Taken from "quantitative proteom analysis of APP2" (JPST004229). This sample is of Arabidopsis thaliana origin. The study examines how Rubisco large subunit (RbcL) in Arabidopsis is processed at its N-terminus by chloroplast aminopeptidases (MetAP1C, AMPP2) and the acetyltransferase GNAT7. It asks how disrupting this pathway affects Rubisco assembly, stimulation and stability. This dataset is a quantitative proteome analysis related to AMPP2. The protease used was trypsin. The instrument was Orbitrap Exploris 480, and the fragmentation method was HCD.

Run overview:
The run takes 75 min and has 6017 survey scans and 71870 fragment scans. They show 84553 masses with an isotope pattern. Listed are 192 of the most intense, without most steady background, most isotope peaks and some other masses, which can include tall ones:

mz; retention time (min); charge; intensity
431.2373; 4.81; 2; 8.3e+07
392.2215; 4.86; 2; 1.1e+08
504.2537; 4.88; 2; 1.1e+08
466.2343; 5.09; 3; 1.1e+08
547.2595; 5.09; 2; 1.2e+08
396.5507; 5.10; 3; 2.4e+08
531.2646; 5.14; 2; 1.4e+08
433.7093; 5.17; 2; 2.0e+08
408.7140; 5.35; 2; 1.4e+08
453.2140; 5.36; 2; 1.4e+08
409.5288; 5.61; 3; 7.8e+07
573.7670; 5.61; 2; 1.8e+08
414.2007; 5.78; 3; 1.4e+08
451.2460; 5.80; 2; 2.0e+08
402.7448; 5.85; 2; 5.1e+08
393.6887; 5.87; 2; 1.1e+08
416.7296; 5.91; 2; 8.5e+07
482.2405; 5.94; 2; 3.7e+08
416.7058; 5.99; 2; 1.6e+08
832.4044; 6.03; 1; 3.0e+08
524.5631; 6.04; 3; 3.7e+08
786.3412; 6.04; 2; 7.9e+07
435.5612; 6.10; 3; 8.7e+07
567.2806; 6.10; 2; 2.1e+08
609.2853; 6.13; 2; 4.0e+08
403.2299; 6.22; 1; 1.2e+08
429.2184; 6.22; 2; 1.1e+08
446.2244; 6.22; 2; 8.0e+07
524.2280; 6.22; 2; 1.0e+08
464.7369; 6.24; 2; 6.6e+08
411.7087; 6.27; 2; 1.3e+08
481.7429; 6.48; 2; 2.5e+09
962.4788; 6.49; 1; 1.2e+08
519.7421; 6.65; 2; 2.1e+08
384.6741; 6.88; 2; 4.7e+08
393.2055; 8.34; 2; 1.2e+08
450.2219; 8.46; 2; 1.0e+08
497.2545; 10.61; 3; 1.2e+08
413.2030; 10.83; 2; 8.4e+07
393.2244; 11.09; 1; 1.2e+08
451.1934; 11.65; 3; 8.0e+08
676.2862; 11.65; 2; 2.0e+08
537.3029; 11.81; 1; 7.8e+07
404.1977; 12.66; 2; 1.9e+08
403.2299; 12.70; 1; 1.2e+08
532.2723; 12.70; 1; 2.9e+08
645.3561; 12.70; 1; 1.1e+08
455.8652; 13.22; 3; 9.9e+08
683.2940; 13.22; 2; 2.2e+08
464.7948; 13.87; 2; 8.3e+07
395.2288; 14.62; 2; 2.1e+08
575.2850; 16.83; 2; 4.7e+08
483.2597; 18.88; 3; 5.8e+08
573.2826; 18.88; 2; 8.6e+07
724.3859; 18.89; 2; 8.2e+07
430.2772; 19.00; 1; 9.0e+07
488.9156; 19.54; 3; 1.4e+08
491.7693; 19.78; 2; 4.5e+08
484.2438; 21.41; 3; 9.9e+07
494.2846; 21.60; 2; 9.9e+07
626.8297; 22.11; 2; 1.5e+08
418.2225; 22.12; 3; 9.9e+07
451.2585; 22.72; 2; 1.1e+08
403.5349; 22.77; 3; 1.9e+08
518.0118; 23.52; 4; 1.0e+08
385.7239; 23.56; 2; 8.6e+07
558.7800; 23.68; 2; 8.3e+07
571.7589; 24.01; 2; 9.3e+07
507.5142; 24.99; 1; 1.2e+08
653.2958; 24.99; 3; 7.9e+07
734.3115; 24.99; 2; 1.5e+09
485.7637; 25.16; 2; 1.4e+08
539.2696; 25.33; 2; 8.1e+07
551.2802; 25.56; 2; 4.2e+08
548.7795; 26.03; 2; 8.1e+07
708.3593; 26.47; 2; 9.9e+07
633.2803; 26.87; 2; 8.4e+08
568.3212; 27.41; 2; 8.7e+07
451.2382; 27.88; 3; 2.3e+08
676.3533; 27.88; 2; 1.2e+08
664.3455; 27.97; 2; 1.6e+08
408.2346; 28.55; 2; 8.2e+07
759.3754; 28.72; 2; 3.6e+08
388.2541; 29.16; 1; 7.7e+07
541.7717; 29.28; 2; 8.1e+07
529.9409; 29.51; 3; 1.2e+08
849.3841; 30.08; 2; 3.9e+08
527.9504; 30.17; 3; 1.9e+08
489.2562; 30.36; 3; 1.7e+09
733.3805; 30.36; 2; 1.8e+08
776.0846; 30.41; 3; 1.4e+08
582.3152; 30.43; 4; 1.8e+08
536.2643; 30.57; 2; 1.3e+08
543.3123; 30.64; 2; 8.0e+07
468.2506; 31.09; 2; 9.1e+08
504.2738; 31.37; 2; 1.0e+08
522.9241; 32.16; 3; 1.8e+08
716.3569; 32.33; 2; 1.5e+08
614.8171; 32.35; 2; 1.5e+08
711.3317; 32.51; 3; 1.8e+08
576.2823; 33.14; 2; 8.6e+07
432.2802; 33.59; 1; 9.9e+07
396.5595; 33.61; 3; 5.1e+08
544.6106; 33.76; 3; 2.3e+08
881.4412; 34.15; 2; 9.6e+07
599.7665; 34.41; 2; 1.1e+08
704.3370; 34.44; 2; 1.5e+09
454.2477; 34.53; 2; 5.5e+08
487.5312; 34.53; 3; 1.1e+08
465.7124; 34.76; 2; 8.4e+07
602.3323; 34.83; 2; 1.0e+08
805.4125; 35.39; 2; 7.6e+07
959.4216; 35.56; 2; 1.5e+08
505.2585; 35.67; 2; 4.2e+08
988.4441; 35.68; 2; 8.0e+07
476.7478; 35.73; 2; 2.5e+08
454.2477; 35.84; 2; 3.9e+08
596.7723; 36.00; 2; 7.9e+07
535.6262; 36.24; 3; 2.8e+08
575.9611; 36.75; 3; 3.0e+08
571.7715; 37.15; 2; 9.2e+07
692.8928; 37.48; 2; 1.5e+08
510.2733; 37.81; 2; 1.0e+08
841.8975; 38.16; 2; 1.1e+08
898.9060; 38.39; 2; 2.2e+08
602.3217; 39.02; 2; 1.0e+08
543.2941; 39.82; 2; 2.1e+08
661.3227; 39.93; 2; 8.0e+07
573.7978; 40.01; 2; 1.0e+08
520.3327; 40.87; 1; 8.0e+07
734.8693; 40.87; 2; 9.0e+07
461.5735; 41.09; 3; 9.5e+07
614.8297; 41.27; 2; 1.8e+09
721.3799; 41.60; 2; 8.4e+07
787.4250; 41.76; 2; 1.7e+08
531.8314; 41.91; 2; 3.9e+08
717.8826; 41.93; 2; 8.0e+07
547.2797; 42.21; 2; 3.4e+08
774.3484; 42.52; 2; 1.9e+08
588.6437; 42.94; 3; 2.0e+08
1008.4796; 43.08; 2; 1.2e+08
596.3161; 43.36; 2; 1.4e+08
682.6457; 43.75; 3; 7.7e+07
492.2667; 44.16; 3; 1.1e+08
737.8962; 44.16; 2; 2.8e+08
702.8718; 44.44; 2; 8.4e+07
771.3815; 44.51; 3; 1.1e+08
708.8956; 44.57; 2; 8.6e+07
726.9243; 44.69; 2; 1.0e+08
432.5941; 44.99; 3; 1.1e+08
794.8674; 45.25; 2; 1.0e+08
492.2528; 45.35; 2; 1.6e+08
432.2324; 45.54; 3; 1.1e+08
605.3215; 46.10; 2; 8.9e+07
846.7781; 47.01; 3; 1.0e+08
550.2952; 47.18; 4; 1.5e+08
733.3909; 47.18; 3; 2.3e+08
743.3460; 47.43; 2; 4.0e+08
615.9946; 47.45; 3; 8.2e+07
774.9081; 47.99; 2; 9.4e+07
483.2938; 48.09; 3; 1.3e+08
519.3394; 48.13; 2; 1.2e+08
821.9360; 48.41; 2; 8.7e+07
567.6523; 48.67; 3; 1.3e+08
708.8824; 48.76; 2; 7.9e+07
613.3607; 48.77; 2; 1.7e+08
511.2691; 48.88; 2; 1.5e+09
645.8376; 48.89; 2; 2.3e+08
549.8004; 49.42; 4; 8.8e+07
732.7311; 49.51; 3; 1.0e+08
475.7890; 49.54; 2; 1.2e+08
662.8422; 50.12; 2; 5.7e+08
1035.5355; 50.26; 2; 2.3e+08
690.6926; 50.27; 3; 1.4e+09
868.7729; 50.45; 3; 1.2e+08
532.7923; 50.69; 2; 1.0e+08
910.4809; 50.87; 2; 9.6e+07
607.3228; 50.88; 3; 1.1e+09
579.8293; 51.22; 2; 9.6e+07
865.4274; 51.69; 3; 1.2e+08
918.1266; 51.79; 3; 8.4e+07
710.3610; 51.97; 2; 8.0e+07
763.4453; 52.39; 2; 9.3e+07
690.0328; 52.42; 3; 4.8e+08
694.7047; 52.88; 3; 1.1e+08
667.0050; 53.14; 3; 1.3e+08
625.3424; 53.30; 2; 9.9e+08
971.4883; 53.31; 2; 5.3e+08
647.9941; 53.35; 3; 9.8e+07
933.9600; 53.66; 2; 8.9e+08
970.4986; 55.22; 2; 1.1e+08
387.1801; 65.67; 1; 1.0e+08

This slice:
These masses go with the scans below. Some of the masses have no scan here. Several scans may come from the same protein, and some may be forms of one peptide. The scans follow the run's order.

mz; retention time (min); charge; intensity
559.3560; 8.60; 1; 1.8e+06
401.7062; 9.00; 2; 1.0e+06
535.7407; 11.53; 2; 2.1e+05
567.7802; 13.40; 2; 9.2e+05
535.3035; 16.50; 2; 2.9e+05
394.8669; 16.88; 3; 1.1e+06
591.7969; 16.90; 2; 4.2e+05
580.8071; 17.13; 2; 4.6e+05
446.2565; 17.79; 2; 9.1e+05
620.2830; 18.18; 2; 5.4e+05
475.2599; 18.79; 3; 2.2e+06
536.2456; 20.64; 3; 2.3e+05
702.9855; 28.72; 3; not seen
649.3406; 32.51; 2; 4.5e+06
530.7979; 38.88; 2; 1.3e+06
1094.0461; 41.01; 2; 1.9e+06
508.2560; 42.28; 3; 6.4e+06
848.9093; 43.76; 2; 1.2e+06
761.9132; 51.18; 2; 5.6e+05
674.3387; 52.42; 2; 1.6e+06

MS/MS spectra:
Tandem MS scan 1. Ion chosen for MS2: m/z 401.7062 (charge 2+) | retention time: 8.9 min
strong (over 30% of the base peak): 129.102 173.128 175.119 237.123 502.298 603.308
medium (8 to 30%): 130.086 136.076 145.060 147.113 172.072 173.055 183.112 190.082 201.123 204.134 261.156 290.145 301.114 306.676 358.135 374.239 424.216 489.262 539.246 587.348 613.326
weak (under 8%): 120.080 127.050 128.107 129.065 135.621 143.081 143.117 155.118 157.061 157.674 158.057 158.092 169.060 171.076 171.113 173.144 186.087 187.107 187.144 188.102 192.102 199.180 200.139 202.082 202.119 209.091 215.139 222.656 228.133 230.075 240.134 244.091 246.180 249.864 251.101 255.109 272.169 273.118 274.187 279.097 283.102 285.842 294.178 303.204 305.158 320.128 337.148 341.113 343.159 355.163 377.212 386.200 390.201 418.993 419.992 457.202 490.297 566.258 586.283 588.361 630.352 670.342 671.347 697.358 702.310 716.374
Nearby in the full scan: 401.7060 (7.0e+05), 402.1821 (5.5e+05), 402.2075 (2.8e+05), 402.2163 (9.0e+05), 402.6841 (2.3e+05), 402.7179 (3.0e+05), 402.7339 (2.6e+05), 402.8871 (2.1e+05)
Peak labels: none
Sequence: unassigned

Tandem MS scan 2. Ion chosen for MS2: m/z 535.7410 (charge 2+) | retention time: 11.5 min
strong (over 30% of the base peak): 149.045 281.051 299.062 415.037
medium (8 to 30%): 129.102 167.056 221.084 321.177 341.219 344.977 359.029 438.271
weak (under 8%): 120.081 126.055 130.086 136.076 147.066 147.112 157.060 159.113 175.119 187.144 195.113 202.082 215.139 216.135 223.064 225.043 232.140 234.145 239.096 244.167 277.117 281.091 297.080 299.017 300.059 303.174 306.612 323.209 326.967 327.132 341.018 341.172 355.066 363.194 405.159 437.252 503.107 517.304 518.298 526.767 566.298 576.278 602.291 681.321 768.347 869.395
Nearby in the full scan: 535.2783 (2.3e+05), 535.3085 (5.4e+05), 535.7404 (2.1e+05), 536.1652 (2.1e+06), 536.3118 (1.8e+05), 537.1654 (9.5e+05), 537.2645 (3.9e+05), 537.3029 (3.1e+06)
Peak labels: y7 (869.395), y1 (175.119), y5 (681.321), immonium Y (136.076), y6 (768.347), y4 (566.298), b2 (202.082), y3 (437.252)
Sequence: SNTSDEYVR
Confidence: 90%

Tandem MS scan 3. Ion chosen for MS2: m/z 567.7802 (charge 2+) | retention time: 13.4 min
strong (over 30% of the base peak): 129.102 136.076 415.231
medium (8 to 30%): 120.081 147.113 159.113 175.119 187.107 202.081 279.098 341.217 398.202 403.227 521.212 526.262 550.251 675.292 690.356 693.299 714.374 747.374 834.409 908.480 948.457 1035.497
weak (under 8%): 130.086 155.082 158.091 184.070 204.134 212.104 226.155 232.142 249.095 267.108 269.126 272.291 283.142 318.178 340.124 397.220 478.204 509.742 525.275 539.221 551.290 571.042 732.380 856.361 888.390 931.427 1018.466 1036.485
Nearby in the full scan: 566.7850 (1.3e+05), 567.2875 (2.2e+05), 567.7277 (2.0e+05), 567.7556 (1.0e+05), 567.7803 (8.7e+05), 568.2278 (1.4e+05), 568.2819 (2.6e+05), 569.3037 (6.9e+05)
Peak labels: y4 (415.231), y1-H2O (129.102), a2 (159.113), y7 (747.374), b2 (187.107), y8 (834.409), immonium F (120.081), y10 (1035.497), y5-NH3 (526.262), y1 (147.113), y4-NH3 (398.202), y9 (948.457), y6 (690.356), y2 (204.134), internal-PNG (269.126), b3-H2O (283.142), y3 (318.178), y1-NH3 (130.086), y4-H2O (397.220), y10-NH3 (1018.466), b9 (931.427)
Sequence: VSNSGFQPNGK
Confidence: 99%

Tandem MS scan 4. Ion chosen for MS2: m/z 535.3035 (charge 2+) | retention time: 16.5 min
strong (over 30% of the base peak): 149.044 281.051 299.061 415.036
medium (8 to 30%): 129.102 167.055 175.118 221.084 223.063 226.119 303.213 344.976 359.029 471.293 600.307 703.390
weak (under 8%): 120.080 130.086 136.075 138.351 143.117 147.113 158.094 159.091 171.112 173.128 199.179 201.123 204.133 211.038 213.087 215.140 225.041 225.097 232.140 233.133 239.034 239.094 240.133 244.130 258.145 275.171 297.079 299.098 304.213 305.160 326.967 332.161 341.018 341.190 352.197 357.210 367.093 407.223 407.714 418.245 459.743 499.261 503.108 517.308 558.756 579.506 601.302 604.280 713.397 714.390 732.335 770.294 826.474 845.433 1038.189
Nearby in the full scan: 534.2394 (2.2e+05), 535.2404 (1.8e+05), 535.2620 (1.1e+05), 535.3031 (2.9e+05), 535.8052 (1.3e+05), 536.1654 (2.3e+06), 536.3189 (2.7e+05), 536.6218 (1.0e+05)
Peak labels: y1-H2O (129.102), y6 (600.307), b3-H2O (226.119), y7 (713.397), y8 (826.474), y1 (147.113), b3 (244.130), y1-NH3 (130.086), y2 (204.133), b4 (357.210), y3 (341.190), y5 (499.261)
Sequence: GSVLITTGHGK
Confidence: 90%

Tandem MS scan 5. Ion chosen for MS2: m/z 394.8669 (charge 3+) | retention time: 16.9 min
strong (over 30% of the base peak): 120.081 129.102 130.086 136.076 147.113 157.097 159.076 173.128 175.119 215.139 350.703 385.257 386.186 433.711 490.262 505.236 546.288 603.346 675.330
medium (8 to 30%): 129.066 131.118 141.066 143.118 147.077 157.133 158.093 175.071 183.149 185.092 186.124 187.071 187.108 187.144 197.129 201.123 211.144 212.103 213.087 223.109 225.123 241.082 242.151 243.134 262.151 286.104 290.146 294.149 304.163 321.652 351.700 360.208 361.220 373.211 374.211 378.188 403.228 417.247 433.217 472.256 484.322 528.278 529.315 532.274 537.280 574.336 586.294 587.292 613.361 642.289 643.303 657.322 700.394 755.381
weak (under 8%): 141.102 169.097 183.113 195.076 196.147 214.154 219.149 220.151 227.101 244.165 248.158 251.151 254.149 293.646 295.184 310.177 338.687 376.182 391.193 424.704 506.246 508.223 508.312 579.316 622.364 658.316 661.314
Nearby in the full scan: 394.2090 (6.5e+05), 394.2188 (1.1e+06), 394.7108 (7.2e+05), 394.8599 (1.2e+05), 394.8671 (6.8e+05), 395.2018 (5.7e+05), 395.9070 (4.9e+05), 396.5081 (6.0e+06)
Peak labels: y1 (175.119), a2 (159.076), y7-NH3++ (433.711), y4 (505.236), y5 (642.289), y5++ (321.652), y7-H2O++ (433.217), y6 (755.381), y2 (290.146), b2 (187.071), y1-NH3 (158.093), y3 (391.193)
Sequence: DAIQLHNTDR
Confidence: 99%

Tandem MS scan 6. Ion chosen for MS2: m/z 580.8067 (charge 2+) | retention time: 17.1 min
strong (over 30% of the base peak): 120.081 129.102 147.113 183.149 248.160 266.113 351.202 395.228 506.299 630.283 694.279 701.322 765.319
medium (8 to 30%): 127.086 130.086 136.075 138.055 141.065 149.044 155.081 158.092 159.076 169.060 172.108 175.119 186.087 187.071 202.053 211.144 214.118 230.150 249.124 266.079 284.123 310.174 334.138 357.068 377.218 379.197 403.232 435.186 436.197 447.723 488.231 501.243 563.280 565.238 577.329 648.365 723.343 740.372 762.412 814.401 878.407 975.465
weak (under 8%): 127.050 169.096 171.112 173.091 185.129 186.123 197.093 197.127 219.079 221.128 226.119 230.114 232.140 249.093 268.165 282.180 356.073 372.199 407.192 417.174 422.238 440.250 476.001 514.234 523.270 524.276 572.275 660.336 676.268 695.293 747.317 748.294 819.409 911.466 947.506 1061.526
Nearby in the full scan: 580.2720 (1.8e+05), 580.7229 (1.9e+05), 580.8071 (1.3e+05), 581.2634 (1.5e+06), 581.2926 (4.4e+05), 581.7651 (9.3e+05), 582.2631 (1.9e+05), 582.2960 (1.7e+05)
Peak labels: y1-H2O (129.102), y1 (147.113), y4 (506.299), y7 (762.412), y1-NH3 (130.086), y2 (310.174), b2 (214.118), immonium Y (136.075), y5 (577.329), y6 (648.365), a2 (186.123), y10 (1061.526), y9 (947.506), b2-NH3 (197.093)
Sequence: VNGQNAAPVYK
Confidence: 90%

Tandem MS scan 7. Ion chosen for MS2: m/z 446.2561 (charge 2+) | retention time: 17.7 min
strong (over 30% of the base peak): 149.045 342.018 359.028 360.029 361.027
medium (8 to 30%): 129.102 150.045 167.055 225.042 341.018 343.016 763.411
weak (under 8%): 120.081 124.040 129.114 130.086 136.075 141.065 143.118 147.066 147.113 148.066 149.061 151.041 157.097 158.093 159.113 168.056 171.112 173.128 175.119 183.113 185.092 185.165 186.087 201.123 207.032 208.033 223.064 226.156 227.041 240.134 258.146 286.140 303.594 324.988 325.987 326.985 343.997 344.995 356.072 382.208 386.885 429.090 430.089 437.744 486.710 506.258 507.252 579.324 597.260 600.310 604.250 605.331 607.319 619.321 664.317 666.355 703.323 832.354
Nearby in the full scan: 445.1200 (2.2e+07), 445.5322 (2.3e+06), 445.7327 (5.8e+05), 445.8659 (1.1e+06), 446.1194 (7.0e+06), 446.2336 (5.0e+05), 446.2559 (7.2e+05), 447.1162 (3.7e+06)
Peak labels: y7 (763.411), y1 (175.119), immonium F (120.081), y6 (666.355), y7++ (382.208), prec-NH3++ (437.744), y1-NH3 (158.093), y5 (579.324), immonium R (129.114), b2 (226.156)
Sequence: KPSFLGSR
Confidence: 90%

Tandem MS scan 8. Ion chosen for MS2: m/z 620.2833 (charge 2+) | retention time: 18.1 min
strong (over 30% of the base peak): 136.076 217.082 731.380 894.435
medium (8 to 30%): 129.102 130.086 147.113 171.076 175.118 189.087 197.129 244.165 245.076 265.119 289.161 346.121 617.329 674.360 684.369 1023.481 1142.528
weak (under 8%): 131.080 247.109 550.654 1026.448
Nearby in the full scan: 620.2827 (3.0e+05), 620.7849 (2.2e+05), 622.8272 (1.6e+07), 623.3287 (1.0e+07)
Peak labels: y7 (731.380), b2 (217.082), y8 (894.435), immonium Y (136.076), b3 (346.121), y9 (1023.481), y1 (175.118), y6 (674.360), a2 (189.087), internal-DE (245.076), y5 (617.329), y2 (289.161)
Sequence: TDEYGGSLQNR
Confidence: 99%

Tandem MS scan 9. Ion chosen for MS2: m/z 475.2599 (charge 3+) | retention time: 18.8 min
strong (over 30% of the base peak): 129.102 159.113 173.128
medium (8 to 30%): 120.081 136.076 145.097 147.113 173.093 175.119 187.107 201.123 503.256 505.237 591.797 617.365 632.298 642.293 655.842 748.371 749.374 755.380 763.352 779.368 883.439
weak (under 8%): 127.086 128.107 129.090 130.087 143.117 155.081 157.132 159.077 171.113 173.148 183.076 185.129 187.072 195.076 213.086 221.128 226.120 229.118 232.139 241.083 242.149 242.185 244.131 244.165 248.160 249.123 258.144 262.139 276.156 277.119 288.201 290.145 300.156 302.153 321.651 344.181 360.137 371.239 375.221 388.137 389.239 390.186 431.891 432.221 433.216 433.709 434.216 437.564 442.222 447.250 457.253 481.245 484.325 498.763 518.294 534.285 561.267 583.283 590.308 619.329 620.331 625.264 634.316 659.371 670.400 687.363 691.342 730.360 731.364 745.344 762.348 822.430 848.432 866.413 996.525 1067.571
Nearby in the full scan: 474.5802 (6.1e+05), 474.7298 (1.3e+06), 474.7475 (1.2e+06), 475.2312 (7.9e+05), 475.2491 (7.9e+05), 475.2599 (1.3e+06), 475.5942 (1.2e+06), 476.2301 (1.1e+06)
Compared with scan 5, the neutral mass is about 241.18 Da heavier. Recurring here: that scan's y1, y2, y4, y5, y5++ and y6.
Peak labels: y1 (175.119), y10++ (591.797), y5 (642.293), y6 (755.380), y7 (883.439), y4 (505.237), y11++ (655.842), y9++ (534.285), internal-DAI (300.156), y11+++ (437.564), y8++ (498.763), y7-H2O++ (433.216), y10-NH3++ (583.283), y5-NH3 (625.264), y7-NH3 (866.413), y2 (290.145), y7-NH3++ (433.709), y5++ (321.651), y8 (996.525), y7++ (442.222), b2 (242.185)
Sequence: IKDAIQLHNTDR
Confidence: 99%

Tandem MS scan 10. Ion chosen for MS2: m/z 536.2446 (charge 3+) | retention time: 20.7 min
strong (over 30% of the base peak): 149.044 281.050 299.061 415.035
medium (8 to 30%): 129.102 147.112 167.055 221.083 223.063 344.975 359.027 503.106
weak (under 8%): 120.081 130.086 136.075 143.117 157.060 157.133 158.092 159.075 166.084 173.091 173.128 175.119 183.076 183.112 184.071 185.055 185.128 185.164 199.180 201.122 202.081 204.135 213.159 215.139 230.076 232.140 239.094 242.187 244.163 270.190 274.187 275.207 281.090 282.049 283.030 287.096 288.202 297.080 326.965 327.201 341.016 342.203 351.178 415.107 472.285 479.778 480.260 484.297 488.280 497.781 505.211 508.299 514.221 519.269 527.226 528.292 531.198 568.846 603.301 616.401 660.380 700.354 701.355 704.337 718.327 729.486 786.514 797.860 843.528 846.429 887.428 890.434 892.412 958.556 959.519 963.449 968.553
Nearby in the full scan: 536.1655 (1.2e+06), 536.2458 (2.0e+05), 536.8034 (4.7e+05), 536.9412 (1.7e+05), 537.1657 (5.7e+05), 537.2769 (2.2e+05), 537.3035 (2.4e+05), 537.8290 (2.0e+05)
Peak labels: y1 (175.119), y2 (288.202), y4 (488.280), y2-H2O (270.190), b4 (531.198), y6 (718.327), y5 (603.301), b2-CH4SO (183.112), y1-NH3 (158.092), y9 (963.449), y8 (892.412)
Sequence: VM[Oxidation]M[Oxidation]HLASSDDAEIR
Confidence: 90%

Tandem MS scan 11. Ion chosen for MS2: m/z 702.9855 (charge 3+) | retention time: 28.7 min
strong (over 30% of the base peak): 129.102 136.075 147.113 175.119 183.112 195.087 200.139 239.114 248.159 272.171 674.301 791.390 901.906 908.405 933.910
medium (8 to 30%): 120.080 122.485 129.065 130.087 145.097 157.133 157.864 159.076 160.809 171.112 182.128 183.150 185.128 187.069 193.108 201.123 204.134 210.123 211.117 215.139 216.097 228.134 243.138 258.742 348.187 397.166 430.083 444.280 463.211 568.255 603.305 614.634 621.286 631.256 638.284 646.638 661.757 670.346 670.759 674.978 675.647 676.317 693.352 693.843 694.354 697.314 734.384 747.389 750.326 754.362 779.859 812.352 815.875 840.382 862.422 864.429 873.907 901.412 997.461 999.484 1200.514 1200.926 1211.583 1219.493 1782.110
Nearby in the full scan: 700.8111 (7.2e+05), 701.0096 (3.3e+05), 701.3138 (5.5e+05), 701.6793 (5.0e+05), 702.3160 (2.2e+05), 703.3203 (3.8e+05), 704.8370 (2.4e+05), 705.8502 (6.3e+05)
Peak labels: y1-H2O (129.102), a2 (200.139), y1 (147.113), y9 (791.390), y4 (348.187), y10 (862.422), y1-NH3 (130.087), y7 (621.286), y11 (999.484), prec-NH3+++ (697.314), b2 (228.134), y13++ (638.284), y5 (463.211), b4-NH3 (397.166), b2-H2O (210.123)
Sequence: QVADAM[Oxidation]TVEM[Oxidation]HAGLASDGGSK
Confidence: 90%

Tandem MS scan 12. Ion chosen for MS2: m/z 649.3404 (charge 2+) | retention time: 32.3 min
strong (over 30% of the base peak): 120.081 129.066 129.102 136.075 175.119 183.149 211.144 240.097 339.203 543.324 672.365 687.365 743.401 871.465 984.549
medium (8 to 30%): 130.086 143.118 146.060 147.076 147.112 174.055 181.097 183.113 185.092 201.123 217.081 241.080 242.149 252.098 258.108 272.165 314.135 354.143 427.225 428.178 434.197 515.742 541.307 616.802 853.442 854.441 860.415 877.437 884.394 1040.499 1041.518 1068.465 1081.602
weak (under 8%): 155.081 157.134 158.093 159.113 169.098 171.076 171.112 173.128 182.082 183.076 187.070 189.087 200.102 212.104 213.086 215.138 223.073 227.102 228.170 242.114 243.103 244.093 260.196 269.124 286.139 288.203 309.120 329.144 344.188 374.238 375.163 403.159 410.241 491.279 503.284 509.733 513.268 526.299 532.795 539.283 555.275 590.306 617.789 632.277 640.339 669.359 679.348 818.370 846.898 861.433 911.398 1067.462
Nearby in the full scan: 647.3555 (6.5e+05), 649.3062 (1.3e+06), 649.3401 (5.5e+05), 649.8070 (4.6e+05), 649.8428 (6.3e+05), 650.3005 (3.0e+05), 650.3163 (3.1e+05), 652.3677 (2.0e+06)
Peak labels: y8 (871.465), y7 (743.401), y5 (543.324), y1 (175.119), internal-PLQ (339.203), y6 (672.365), y9 (984.549), y10++ (541.307), y8-NH3 (854.441), y10 (1081.602), b3 (314.135), b4 (427.225), y8-H2O (853.442), b2 (217.081), y5-NH3 (526.299), y11-NH3++ (590.306), a2 (189.087), internal-PLQA (410.241), internal-PLQAE (539.283), prec-H2O++ (640.339), y2 (288.203), y10-NH3++ (532.795), internal-QAE (329.144), b5 (555.275), a3 (286.139), y1-NH3 (158.093)
Sequence: TDPLQAEPGTIR
Confidence: 99%

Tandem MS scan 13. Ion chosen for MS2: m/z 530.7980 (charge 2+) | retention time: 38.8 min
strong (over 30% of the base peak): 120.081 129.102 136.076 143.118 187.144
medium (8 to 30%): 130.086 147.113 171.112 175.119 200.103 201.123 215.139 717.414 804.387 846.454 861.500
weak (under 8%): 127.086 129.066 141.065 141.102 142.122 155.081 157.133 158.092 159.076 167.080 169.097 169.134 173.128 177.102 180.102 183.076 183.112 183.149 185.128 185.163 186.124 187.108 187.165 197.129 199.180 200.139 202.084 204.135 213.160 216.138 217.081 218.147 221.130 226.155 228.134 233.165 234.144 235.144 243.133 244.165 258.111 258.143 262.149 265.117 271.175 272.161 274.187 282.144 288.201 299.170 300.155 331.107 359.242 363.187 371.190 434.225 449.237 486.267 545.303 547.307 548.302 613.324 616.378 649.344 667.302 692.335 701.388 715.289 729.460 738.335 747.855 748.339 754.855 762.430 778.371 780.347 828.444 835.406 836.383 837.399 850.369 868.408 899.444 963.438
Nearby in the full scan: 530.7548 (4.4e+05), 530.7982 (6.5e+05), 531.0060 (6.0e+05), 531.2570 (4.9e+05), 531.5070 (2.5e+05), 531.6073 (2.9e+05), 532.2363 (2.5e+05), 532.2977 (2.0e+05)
Peak labels: a2 (187.144), y1-H2O (129.102), b2 (215.139), y8 (846.454), y1 (147.113), y1-NH3 (130.086), y7 (717.414), y2 (234.144), y4 (434.225), y8-H2O (828.444), y5 (547.307), b2-H2O (197.129), internal-LEG (300.155), y3 (363.187), internal-LEG-H2O (282.144)
Sequence: TLEGLIAESK
Confidence: 99%

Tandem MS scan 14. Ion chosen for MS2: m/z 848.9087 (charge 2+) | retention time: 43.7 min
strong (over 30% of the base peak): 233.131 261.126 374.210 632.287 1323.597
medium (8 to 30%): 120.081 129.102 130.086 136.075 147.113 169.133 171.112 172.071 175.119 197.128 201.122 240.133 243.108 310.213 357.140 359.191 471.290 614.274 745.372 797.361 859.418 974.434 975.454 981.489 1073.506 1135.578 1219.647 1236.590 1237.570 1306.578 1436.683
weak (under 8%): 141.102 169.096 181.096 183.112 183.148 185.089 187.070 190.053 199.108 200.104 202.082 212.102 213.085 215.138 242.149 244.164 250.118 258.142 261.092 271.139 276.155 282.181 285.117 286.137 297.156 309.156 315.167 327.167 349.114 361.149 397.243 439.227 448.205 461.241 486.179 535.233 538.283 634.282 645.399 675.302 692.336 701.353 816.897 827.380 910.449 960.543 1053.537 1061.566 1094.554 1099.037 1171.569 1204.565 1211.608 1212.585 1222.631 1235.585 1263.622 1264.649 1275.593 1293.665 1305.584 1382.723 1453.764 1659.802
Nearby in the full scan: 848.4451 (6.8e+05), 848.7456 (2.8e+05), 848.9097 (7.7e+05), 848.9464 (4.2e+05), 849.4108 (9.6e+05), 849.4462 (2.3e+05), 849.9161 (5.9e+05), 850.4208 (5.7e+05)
Peak labels: y6 (632.287), a2 (233.131), b2 (261.126), b3 (374.210), y12 (1323.597), y9 (974.434), y1-H2O (129.102), y10 (1073.506), y1 (147.113), b3-CH4SO (310.213), immonium Y (136.075), y7 (745.372), y8 (859.418), y13 (1436.683), internal-PSGD (357.140), y1-NH3 (130.086), internal-IS (201.122), y6-H2O (614.274), b2-CH4SO (197.128), y12-NH3 (1306.578), b4 (461.241), y4 (448.205), y2-H2O (258.142), internal-PSGDE (486.179), y2 (276.155), y5 (535.233), internal-IS-H2O (183.112), b4-CH4SO (397.243), y12-H2O (1305.584)
Sequence: M[Oxidation]LISYVDNLPSGDEK
Confidence: 99%

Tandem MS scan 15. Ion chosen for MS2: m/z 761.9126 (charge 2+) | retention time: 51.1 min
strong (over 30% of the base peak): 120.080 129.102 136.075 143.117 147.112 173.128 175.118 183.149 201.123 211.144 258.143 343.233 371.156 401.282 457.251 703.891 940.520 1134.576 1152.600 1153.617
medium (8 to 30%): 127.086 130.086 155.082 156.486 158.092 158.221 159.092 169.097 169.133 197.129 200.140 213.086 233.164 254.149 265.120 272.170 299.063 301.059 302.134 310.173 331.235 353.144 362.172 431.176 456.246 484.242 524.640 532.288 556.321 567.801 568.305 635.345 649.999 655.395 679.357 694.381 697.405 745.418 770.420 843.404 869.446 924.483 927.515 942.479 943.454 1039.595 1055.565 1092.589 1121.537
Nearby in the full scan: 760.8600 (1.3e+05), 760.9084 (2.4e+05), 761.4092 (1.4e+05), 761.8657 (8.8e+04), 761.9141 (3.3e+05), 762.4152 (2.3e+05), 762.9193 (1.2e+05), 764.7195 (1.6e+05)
Peak labels: y1 (175.118), y9 (940.520), y4 (457.251), b4 (371.156), y10 (1039.595), y6 (655.395), b5 (484.242), y7 (770.420), b4-H2O (353.144), a5 (456.246), b2 (213.086), y14-H2O++ (697.405), y5 (556.321), y1-NH3 (158.092)
Sequence: [Gln->pyro-Glu]-QTTGIVGLDVVPNAR
Confidence: 99%

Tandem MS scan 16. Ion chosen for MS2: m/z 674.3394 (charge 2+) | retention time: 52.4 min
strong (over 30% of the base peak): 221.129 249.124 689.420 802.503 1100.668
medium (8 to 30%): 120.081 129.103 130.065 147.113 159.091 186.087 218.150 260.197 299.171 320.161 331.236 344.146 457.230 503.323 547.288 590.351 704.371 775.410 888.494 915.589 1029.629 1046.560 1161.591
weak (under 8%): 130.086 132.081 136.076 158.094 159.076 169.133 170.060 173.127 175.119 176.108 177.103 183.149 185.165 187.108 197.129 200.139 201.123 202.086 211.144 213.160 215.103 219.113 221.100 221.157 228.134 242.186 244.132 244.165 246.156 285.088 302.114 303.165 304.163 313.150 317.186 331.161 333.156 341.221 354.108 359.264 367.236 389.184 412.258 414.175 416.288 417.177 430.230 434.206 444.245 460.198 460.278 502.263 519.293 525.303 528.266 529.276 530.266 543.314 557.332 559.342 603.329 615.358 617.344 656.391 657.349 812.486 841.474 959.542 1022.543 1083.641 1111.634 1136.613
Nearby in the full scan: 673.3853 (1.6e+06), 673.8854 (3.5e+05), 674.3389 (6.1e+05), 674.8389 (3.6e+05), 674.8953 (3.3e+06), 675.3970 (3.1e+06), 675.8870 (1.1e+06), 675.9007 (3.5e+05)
Peak labels: immonium W (159.091), y6 (775.410), y9 (1046.560), y7 (888.494), y10 (1161.591), y5 (704.371), y8 (959.542), b2 (302.114), y2 (304.163), y4 (603.329)
Sequence: WDSALATWLRE
Confidence: 90%
Looks chimeric with: TFANLLVSSGVIK, charge 2, m/z 674.90; its peaks: y1 (147.113), b2 (249.124), y2 (260.197), b3 (320.161), y3 (359.264), y4 (416.288), b4 (434.206), y5 (503.323), b5 (547.288), y6 (590.351), y7 (689.420), y8 (802.503), y9 (915.589), y10 (1029.629), y11 (1100.668)

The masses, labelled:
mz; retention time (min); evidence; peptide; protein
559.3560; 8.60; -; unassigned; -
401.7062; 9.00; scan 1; unassigned; -
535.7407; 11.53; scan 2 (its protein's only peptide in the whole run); SNTSDEYVR; F1K23.12 (Q9SHQ0) (rests on one peptide)
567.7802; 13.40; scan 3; VSNSGFQPNGK; OPR1
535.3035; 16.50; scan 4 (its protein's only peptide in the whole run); GSVLITTGHGK; ECI3 (rests on one peptide)
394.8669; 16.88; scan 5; DAIQLHNTDR; hypothetical protein (A0A7G2F3F2)
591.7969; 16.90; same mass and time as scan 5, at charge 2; DAIQLHNTDR; hypothetical protein (A0A7G2F3F2)
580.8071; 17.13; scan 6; VNGQNAAPVYK; GPX5
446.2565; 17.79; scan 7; KPSFLGSR; GPX5
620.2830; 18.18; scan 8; TDEYGGSLQNR; OPR1 (or a close relative)
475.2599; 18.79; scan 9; IKDAIQLHNTDR; hypothetical protein (A0A7G2F3F2)
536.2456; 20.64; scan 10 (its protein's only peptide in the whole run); VM[Oxidation]M[Oxidation]HLASSDDAEIR; F3L24.22 (rests on one peptide)
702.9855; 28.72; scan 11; QVADAM[Oxidation]TVEM[Oxidation]HAGLASDGGSK; HXK1
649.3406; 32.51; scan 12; TDPLQAEPGTIR; NDPK2
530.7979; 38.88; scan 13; TLEGLIAESK; At5g52840
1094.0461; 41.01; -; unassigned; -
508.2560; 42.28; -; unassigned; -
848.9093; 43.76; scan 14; M[Oxidation]LISYVDNLPSGDEK; HXK1
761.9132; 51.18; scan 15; [Gln->pyro-Glu]-QTTGIVGLDVVPNAR; At5g52840
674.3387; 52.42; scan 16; WDSALATWLRE; NDPK2

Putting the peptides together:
- Scans 3 and 8: 2 peptides of 12-oxophytodienoate reductase 1 (OPR1, Q8LAH7). These scans cover residues 113-123 and 202-212 of its 372 residues. 1 of the peptides could also come from a close relative.
- Scans 5 and 9: 2 peptides of hypothetical protein (AT9943_LOCUS17052, A0A7G2F3F2). These scans cover residues 203-214 of its 275 residues.
- Scans 6 and 7: 2 peptides of Probable glutathione peroxidase 5 (GPX5, Q9LYB4). These scans cover residues 109-119 and 125-132 of its 173 residues.
- Scans 11 and 14: 2 peptides of Hexokinase-1 (HXK1, Q42525). These scans cover residues 57-77 and 80-94 of its 496 residues.
- Scans 12 and 16: 2 peptides of Nucleoside diphosphate kinase II, chloroplastic (NDPK2, O64903). These scans cover residues 173-184 and 221-231 of its 231 residues.
- Scans 13 and 15: 2 peptides of Probable NADH dehydrogenase [ubiquinone] 1 alpha subcomplex subunit 5, mitochondrial (At5g52840, Q9FLX7). These scans cover residues 16-30 and 145-154 of its 169 residues.